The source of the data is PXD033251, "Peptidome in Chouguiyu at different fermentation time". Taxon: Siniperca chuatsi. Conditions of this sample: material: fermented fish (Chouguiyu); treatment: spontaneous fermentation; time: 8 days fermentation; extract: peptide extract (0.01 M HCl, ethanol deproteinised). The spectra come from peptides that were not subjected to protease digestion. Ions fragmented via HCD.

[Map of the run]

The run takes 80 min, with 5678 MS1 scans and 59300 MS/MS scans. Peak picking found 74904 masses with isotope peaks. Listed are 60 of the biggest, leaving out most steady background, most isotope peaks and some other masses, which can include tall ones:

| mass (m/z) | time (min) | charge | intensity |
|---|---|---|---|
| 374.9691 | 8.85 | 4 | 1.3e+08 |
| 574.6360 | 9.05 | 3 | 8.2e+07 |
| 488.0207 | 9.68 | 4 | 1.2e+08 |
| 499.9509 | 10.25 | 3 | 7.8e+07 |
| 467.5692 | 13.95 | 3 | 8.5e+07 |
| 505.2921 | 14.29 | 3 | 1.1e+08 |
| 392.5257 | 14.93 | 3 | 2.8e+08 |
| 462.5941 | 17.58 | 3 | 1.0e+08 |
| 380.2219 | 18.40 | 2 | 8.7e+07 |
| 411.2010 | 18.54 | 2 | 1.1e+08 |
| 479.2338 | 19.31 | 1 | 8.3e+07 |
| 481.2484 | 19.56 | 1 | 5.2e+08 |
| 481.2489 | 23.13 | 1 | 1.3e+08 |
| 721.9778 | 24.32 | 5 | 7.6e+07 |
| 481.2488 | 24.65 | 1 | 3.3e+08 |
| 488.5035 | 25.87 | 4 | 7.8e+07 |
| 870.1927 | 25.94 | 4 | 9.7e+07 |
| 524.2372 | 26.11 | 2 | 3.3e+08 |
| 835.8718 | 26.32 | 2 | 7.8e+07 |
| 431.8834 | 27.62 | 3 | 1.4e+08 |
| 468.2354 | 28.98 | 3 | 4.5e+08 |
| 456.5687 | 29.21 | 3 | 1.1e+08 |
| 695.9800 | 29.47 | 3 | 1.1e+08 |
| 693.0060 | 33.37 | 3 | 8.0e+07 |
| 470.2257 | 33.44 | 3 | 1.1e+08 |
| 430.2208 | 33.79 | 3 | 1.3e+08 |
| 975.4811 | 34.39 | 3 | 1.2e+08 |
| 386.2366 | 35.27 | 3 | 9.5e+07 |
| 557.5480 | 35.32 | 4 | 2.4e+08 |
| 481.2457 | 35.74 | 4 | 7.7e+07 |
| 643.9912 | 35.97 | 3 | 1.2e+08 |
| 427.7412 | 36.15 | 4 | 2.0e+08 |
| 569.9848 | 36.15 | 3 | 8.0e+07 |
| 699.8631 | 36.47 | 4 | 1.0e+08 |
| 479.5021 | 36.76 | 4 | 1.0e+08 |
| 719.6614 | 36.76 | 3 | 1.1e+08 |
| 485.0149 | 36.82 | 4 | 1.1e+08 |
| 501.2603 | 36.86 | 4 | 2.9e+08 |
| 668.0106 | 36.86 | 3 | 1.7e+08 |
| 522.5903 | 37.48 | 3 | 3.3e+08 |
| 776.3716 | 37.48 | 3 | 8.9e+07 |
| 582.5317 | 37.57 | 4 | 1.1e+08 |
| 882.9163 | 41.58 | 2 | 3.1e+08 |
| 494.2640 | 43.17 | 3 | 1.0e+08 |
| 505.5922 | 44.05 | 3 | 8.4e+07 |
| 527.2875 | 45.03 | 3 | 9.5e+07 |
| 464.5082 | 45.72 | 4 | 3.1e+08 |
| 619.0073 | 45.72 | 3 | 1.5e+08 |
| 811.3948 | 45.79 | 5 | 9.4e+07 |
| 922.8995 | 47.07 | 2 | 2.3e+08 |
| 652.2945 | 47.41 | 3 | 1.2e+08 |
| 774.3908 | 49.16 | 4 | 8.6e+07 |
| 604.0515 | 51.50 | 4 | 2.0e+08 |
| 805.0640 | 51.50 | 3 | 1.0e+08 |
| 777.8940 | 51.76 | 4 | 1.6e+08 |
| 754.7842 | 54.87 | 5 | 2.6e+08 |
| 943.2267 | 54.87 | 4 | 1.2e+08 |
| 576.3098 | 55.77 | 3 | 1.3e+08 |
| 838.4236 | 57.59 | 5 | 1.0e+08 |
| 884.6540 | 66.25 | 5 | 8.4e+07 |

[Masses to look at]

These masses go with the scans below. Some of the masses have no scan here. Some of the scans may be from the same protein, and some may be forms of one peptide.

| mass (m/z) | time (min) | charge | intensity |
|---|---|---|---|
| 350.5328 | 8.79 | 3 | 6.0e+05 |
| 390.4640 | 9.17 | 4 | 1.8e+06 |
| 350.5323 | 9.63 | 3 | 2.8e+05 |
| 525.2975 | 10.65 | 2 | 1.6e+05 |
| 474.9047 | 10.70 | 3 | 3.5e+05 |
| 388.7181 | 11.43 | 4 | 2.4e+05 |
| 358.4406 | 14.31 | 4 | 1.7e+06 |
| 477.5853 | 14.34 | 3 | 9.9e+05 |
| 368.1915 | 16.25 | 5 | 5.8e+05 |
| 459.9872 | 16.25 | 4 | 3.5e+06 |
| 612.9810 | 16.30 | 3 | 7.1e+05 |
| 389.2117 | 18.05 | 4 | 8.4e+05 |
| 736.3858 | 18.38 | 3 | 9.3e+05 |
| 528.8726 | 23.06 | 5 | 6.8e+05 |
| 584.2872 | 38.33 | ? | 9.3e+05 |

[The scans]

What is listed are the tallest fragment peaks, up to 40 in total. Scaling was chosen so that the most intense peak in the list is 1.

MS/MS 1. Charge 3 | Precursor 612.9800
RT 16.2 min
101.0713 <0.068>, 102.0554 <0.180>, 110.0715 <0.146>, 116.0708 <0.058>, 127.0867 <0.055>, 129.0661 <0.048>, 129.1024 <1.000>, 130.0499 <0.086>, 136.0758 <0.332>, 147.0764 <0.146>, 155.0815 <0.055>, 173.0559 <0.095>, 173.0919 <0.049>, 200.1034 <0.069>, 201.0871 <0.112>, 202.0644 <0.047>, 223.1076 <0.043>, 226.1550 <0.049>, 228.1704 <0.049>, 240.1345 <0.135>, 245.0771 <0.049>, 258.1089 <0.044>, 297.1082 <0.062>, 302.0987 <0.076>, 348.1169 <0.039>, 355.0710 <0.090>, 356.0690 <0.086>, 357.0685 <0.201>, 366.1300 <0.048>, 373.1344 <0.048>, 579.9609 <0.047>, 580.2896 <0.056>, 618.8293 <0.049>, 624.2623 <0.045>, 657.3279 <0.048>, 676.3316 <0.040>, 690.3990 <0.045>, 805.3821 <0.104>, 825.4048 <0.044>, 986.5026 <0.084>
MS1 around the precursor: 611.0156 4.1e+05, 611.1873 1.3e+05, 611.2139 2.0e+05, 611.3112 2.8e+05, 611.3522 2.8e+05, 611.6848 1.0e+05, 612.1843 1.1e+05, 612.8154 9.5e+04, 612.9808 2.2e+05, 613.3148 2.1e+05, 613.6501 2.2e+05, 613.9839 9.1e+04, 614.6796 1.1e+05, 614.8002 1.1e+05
Identified fragments: 297.11 = y2 +YD, 986.50 = y8, 618.83 = y10^2 +IH, 805.38 = y13^2 +EED, 228.17 = b2 +VK, 690.40 = internal PRNPPK, 102.06 = imm E, 110.07 = imm H, 136.08 = imm Y
Best candidate: VKEEDIHPRNPPKYD
Conf.: probable
Protein: Fast skeletal muscle myosin heavy chain isoform 3 (G0YU50, Siniperca chuatsi)

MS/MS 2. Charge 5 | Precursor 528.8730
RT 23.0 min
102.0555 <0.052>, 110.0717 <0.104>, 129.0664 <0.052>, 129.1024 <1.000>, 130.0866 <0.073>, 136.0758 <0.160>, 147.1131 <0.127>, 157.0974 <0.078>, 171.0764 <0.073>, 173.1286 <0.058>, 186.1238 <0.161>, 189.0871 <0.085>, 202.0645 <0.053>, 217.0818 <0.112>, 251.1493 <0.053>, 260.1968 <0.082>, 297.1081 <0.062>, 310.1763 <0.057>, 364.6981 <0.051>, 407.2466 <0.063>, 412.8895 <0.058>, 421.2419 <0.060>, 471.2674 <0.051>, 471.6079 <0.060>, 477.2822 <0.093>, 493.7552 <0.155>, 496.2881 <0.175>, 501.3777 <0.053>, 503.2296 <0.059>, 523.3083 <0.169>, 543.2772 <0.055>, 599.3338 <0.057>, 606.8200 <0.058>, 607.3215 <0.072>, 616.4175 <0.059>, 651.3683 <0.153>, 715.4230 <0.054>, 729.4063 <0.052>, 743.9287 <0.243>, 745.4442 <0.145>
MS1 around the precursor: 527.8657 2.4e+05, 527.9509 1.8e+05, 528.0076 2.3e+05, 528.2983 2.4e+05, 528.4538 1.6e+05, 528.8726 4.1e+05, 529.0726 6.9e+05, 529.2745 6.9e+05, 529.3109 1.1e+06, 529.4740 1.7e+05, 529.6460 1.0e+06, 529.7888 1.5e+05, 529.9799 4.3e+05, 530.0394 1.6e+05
Identified fragments: 297.11 = y2 +YD, 493.76 = y8^2, 412.89 = y10^3 +IH, 217.08 = b2 +TD, 189.09 = a2, 102.06 = imm E, 110.07 = imm H, 136.08 = imm Y
Best candidate: TDTGKTVTVKEEDIHPRNPPKYD
Conf.: possible
Protein: Fast skeletal muscle myosin heavy chain isoform 3 (G0YU50, Siniperca chuatsi), if the peptide is right

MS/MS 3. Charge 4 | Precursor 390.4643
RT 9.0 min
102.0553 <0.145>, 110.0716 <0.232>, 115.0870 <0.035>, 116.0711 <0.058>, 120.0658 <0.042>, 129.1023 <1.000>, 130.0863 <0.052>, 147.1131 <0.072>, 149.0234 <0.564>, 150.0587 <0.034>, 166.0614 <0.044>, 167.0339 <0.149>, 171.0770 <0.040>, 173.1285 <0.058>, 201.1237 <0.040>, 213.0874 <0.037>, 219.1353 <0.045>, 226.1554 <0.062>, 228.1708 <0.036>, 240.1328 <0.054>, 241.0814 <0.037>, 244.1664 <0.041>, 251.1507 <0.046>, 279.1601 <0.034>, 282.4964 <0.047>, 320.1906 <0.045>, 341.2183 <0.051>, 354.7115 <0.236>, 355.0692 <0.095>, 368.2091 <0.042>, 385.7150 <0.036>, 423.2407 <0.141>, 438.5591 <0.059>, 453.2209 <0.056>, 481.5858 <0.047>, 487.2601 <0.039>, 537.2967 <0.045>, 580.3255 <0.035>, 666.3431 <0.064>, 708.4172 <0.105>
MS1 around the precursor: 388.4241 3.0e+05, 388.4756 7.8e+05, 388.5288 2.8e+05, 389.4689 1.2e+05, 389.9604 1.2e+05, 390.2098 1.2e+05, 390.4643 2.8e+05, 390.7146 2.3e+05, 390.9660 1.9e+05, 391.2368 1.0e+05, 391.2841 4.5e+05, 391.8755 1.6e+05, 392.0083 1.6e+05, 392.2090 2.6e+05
Relative to scan 1, the neutral mass is about 278.09 Da lighter. Recurring here: that scan's b2. Moved by the same mass, divided by the ion's charge: scan 1's y8 to 708.42 (y6 here), y13^2 to 666.34 (y11^2 here).
Identified fragments: 147.11 = y1 +K, 244.17 = y2 +P, 341.22 = y3 +P, 708.42 = y6 +PRN, 354.71 = y6^2, 423.24 = y7^2 +H, 282.50 = y7^3, 320.19 = y8^3 +I, 537.30 = y9^2 +D, 666.34 = y11^2 +EE, 487.26 = y12^3 +K, 228.17 = b2 +VK, 129.10 = y1-18, 130.09 = y1-17, 226.16 = y2-18, 102.06 = imm E, 110.07 = imm H
Best candidate: VKEEDIHPRNPPK
Conf.: confident
Protein: Fast skeletal muscle myosin heavy chain isoform 3 (G0YU50, Siniperca chuatsi)

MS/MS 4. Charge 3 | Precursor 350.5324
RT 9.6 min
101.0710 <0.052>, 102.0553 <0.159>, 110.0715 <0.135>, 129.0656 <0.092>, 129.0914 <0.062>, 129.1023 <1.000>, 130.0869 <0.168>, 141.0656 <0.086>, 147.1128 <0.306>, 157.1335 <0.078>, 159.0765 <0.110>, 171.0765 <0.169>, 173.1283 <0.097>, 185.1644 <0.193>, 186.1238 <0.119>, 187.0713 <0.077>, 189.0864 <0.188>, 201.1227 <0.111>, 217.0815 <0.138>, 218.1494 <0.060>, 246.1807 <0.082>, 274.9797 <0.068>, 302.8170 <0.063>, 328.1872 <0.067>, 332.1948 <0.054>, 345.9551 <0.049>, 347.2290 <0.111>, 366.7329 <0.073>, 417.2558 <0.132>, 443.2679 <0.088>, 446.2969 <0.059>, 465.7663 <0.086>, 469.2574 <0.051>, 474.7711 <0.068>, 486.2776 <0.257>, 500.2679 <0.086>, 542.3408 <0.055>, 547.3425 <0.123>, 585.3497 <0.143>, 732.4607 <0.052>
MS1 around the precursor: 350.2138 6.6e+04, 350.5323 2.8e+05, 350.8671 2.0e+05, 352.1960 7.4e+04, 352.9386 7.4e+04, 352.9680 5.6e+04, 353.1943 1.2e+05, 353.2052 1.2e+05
Identified fragments: 147.11 = y1 +K, 246.18 = y2 +V, 347.23 = y3 +T, 446.30 = y4 +V, 547.34 = y5 +T, 732.46 = y7 +GK, 366.73 = y7^2, 417.26 = y8^2 +T, 474.77 = y9^2 +D, 217.08 = b2 +TD, 129.10 = y1-18, 130.09 = y1-17, 465.77 = y9-18^2, 189.09 = a2
Best candidate: TDTGKTVTVK
Conf.: confident
Protein: Fast skeletal muscle myosin heavy chain isoform 3 (G0YU50, Siniperca chuatsi)

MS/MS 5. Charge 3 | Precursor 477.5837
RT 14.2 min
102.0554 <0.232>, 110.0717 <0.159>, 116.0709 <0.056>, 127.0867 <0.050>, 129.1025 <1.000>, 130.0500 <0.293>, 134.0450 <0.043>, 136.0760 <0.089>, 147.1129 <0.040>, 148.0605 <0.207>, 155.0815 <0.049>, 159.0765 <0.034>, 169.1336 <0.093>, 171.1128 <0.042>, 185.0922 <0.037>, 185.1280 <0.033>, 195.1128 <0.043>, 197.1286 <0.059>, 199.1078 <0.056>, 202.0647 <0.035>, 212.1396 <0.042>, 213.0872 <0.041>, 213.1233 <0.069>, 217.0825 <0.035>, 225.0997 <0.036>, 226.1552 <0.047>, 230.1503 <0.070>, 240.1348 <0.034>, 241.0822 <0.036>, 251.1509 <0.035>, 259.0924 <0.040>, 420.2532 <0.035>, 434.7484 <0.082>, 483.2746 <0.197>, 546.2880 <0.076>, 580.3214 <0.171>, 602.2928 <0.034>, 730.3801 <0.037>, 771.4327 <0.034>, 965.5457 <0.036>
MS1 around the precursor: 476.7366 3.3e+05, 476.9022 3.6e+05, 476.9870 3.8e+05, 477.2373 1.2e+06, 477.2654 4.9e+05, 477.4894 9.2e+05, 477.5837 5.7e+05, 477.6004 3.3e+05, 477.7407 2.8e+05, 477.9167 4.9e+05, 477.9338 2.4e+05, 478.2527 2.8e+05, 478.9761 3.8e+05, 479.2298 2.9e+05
Compared with scan 3, the neutral mass is about 128.10 Da lighter. Shifted by that mass, divided by the ion's charge: scan 3's y2 to 116.07 (y1 here), y3 to 213.12 (y2 here), y6 to 580.32 (y5 here), y11^2 to 602.29 (y10^2 here).
Identified fragments: 116.07 = y1 +P, 213.12 = y2 +P, 580.32 = y5 +PRN, 602.29 = y10^2, 195.11 = y2-18, 102.06 = imm E, 110.07 = imm H
Best candidate: VKEEDIHPRNPP
Conf.: probable
Protein: Fast skeletal muscle myosin heavy chain isoform 3 (G0YU50, Siniperca chuatsi)

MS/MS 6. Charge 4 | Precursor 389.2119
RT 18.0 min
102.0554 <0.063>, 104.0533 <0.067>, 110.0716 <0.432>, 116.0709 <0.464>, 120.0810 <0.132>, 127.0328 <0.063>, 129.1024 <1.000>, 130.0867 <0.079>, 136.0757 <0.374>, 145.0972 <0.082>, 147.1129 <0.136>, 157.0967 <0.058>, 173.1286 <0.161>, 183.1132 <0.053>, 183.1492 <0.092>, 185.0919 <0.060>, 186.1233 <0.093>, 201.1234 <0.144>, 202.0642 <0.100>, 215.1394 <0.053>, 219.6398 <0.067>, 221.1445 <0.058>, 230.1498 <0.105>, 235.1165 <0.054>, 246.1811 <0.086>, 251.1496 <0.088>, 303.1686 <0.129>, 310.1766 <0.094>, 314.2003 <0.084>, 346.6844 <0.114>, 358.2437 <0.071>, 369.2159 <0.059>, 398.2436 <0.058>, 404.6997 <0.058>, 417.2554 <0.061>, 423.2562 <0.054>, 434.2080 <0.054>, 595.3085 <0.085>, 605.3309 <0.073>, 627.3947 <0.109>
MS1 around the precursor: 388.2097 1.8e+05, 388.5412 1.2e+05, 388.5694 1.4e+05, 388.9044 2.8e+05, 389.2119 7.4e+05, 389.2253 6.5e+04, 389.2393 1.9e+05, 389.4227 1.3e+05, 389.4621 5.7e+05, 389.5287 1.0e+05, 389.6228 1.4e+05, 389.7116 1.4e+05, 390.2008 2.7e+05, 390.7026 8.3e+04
Identified fragments: 116.07 = y1 +P, 434.21 = y7^2, 102.06 = imm E, 110.07 = imm H
Best candidate: TGKTVTVKEEDIHP
Conf.: possible
Protein: Fast skeletal muscle myosin heavy chain isoform 3 (G0YU50, Siniperca chuatsi), if the peptide is right

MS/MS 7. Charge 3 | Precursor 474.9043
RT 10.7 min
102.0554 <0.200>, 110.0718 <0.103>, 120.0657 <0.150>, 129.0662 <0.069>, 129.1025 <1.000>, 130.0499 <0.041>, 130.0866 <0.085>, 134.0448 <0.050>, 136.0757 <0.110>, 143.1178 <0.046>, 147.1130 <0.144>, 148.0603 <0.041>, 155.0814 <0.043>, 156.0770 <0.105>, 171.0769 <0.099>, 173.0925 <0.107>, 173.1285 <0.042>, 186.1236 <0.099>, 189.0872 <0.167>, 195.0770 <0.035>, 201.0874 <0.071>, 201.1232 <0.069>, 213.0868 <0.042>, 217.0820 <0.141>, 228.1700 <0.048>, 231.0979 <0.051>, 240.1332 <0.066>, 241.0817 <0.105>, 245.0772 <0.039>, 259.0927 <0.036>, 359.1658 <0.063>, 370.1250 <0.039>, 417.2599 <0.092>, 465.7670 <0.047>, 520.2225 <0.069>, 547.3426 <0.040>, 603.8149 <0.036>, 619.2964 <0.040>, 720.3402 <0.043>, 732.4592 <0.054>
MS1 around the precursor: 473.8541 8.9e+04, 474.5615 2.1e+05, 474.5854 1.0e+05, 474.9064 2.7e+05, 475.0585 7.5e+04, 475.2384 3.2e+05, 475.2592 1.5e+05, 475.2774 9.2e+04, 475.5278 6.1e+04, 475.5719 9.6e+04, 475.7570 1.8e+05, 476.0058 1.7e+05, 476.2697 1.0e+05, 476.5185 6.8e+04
Against scan 4, the neutral mass is about 373.12 Da heavier. The peaks in common include that scan's b2. Shifted by that mass, divided by the ion's charge: that scan's y1 to 520.22 (y4 here), y2 to 619.30 (y5 here), y3 to 720.34 (y6 here), y8^2 to 603.81 (y11^2 here).
Identified fragments: 134.04 = y1 +D, 520.22 = y4 +KEE, 619.30 = y5 +V, 720.34 = y6 +T, 603.81 = y11^2, 217.08 = b2 +TD, 245.08 = y2-18, 189.09 = a2, 102.06 = imm E
Best candidate: TDTGKTVTVKEED
Conf.: probable
Protein: Fast skeletal muscle myosin heavy chain isoform 3 (G0YU50, Siniperca chuatsi)

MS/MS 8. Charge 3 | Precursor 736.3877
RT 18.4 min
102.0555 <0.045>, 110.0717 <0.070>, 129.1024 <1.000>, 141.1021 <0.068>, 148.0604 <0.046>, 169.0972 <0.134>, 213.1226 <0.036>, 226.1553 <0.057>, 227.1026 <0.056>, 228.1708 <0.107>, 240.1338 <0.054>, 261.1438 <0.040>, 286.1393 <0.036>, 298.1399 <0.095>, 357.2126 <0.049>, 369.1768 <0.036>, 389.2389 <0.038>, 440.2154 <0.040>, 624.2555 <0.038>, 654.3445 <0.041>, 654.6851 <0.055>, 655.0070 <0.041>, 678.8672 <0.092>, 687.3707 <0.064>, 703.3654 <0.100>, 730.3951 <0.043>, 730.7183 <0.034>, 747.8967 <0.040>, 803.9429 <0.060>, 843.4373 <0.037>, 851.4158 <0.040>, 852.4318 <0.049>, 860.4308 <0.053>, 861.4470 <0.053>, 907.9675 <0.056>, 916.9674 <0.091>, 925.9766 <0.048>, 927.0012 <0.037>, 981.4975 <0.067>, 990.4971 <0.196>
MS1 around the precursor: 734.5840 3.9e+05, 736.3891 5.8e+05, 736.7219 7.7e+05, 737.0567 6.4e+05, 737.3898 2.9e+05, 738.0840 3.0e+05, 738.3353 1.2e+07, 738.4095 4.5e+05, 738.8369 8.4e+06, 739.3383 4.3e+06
Against scan 1, the neutral mass is about 370.22 Da heavier. Shared peaks include that scan's b2. Shifted by that mass, divided by the ion's charge: that scan's y10^2 to 803.94 (y13^2 here), y13^2 to 990.50 (y16^2 here).
Identified fragments: 148.06 = y1 +E, 261.14 = y2 +I, 389.24 = y3 +K, 678.87 = y11^2, 803.94 = y13^2 +IH, 861.45 = y14^2 +D, 925.98 = y15^2 +E, 990.50 = y16^2 +E, 703.37 = y17^3 +K, 228.17 = b2 +VK, 357.21 = b3 +E, 851.42 = b7, 852.43 = b14^2, 916.97 = y15-18^2, 981.50 = y16-18^2, 843.44 = b14-18^2, 730.40 = precursor-18^3, 730.72 = precursor-17^3, 102.06 = imm E, 110.07 = imm H
Best candidate: VKEEDIHPRNPPKYDKIE
Conf.: confident
Protein: Fast skeletal muscle myosin heavy chain isoform 3 (G0YU50, Siniperca chuatsi)

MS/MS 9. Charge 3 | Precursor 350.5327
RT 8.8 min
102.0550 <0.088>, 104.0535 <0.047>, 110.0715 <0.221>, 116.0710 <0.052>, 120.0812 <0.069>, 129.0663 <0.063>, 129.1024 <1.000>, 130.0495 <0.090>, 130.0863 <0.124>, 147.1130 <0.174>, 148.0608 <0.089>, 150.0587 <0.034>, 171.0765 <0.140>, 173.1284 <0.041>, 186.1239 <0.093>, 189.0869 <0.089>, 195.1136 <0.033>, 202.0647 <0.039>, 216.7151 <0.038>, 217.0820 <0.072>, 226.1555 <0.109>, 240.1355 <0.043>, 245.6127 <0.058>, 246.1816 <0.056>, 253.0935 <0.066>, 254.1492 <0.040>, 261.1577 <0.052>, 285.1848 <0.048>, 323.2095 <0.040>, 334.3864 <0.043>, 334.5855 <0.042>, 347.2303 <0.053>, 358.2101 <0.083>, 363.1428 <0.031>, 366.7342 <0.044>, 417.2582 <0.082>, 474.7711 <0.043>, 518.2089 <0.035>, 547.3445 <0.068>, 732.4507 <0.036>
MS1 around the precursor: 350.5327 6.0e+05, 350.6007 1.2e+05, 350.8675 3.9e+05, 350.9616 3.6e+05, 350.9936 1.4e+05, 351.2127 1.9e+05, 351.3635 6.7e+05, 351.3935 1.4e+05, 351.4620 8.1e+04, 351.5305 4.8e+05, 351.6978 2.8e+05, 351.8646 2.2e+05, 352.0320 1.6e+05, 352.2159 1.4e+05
Same precursor as scan 4. Shared peaks include that scan's b2, y1, y2, y3, y5, y7^2, y8^2 and y9^2.
Identified fragments: 147.11 = y1 +K, 246.18 = y2 +V, 347.23 = y3 +T, 547.34 = y5 +TV, 366.73 = y7^2 +GK, 417.26 = y8^2 +T, 474.77 = y9^2 +D, 217.08 = b2 +TD, 129.10 = y1-18, 130.09 = y1-17, 189.09 = a2
Best candidate: TDTGKTVTVK
Conf.: confident
Protein: Fast skeletal muscle myosin heavy chain isoform 3 (G0YU50, Siniperca chuatsi)

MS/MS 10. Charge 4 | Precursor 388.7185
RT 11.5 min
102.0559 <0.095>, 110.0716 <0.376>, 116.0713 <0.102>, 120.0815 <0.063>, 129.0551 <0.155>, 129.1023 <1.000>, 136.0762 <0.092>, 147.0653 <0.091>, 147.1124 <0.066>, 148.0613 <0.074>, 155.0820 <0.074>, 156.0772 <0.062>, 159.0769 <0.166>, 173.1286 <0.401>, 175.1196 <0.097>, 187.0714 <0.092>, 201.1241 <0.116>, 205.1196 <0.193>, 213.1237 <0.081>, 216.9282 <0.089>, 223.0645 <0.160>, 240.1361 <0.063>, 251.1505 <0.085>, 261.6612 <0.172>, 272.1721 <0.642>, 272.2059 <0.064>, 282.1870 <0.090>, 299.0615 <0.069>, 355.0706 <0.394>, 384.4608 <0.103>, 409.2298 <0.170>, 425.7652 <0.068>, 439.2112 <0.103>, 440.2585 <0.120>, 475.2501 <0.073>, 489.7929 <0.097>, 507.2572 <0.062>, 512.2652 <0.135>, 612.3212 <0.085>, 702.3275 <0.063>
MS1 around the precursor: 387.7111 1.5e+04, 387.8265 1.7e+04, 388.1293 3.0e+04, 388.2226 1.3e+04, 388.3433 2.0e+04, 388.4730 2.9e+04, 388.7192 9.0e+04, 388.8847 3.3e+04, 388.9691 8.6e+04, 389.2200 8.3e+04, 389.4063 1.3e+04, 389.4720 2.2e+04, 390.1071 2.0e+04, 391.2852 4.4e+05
Identified fragments: 175.12 = y1 +R, 272.17 = y2 +P, 409.23 = y3 +H, 205.12 = y3^2, 261.66 = y4^2 +I, 512.27 = y8^2, 612.32 = y10^2 +TV, 475.25 = y12^3 +TV, 439.21 = y7-18^2, 213.12 = b2-17, 507.26 = b9-17^2, 384.46 = precursor-17^4, 102.06 = imm E, 110.07 = imm H
Best candidate: KTVTVKEEDIHPR
Conf.: confident
Protein: Fast skeletal muscle myosin heavy chain isoform 3 (G0YU50, Siniperca chuatsi)

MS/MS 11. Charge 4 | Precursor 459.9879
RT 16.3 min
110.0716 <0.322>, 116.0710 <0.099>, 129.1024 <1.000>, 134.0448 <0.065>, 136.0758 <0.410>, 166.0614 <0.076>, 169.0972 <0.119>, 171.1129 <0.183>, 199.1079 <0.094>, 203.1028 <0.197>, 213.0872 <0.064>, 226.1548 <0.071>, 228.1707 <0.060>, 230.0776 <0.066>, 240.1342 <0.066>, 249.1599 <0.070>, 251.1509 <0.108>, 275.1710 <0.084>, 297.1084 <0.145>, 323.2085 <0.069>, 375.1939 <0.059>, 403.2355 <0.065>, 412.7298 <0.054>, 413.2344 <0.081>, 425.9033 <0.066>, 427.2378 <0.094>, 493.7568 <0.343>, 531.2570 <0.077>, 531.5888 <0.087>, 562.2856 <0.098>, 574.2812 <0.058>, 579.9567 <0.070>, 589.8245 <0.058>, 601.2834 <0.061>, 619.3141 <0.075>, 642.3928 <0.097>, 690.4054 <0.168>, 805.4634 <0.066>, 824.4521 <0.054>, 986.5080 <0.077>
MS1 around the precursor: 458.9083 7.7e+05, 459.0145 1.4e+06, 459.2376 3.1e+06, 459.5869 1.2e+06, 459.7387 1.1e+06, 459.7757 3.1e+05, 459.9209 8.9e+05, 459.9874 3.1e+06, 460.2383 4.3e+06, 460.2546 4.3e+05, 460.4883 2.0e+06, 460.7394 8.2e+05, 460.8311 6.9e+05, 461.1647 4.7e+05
The same neutral mass as scan 1, in a different charge state and at about the same time. Shared peaks include scan 1's b2, y2 and y8.
Identified fragments: 134.04 = y1 +D, 297.11 = y2 +Y, 619.31 = y5 +PPK, 986.51 = y8 +PRN, 493.76 = y8^2, 562.29 = y9^2 +H, 375.19 = y9^3, 579.96 = y14^3, 228.17 = b2 +VK, 601.28 = b5 +EED, 323.21 = internal PPK, 690.41 = internal PRNPPK, 110.07 = imm H, 136.08 = imm Y
Best candidate: VKEEDIHPRNPPKYD
Conf.: confident
Protein: Fast skeletal muscle myosin heavy chain isoform 3 (G0YU50, Siniperca chuatsi)

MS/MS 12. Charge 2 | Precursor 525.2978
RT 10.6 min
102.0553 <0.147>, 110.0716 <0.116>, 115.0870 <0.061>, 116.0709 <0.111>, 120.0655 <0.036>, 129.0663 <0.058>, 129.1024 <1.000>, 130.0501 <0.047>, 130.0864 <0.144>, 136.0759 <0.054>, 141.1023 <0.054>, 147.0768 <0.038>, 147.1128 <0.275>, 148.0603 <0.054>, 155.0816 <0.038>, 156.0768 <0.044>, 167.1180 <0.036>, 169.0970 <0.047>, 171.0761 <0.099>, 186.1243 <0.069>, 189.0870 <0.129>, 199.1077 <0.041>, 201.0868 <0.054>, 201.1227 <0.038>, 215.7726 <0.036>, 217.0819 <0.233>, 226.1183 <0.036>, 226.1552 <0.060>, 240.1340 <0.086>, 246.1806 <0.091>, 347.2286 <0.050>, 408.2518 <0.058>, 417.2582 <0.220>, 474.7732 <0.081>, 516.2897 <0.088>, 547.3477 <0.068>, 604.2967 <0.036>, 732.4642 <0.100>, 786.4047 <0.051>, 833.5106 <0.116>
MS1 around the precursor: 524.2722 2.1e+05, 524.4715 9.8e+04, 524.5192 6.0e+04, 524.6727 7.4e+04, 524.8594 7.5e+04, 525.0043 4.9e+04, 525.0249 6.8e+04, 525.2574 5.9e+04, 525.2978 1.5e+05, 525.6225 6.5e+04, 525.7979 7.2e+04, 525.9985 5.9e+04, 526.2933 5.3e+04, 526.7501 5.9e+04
The same neutral mass as scan 9, in a different charge state, but 2 min later. Shared peaks include that scan's b2, y1, y2, y3, y5, y8^2 and y9^2.
Identified fragments: 147.11 = y1 +K, 246.18 = y2 +V, 347.23 = y3 +T, 547.35 = y5 +TV, 732.46 = y7 +GK, 833.51 = y8 +T, 417.26 = y8^2, 474.77 = y9^2 +D, 217.08 = b2 +TD, 604.30 = b6, 129.10 = y1-18, 130.09 = y1-17, 408.25 = y8-18^2, 786.40 = b8-18, 189.09 = a2, 516.29 = precursor-18^2, 186.12 = internal GK, 201.12 = internal TV
Best candidate: TDTGKTVTVK
Conf.: confident
Protein: Fast skeletal muscle myosin heavy chain isoform 3 (G0YU50, Siniperca chuatsi)

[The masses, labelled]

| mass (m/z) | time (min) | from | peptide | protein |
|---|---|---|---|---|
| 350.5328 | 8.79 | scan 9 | TDTGKTVTVK | Fast skeletal muscle myosin heavy chain isoform 3 (G0YU50) |
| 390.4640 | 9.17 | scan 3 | VKEEDIHPRNPPK | Fast skeletal muscle myosin heavy chain isoform 3 (G0YU50) |
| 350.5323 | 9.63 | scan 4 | TDTGKTVTVK | Fast skeletal muscle myosin heavy chain isoform 3 (G0YU50) |
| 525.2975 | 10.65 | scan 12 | TDTGKTVTVK | Fast skeletal muscle myosin heavy chain isoform 3 (G0YU50) |
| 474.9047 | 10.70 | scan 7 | TDTGKTVTVKEED | Fast skeletal muscle myosin heavy chain isoform 3 (G0YU50) |
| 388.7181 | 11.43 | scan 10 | KTVTVKEEDIHPR | Fast skeletal muscle myosin heavy chain isoform 3 (G0YU50) |
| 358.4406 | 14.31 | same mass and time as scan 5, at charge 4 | VKEEDIHPRNPP | Fast skeletal muscle myosin heavy chain isoform 3 (G0YU50) |
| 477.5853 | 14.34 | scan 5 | VKEEDIHPRNPP | Fast skeletal muscle myosin heavy chain isoform 3 (G0YU50) |
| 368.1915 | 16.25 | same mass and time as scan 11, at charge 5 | VKEEDIHPRNPPKYD | Fast skeletal muscle myosin heavy chain isoform 3 (G0YU50) |
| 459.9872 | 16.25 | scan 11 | VKEEDIHPRNPPKYD | Fast skeletal muscle myosin heavy chain isoform 3 (G0YU50) |
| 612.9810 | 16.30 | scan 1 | VKEEDIHPRNPPKYD | Fast skeletal muscle myosin heavy chain isoform 3 (G0YU50) |
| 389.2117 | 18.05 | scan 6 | TGKTVTVKEEDIHP (uncertain) | Fast skeletal muscle myosin heavy chain isoform 3 (G0YU50), if the peptide is right |
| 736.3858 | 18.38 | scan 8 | VKEEDIHPRNPPKYDKIE | Fast skeletal muscle myosin heavy chain isoform 3 (G0YU50) |
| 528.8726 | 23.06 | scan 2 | TDTGKTVTVKEEDIHPRNPPKYD (uncertain) | Fast skeletal muscle myosin heavy chain isoform 3 (G0YU50), if the peptide is right |
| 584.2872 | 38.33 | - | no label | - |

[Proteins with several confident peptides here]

- Scans 1, 3, 4, 5, 7, 8, 9, 10, 11 and 12: 7 peptides of Fast skeletal muscle myosin heavy chain isoform 3 (G0YU50, Siniperca chuatsi). These scans cover residues 64-89 of its 1937 residues. Scans 2 and 6 may belong here too.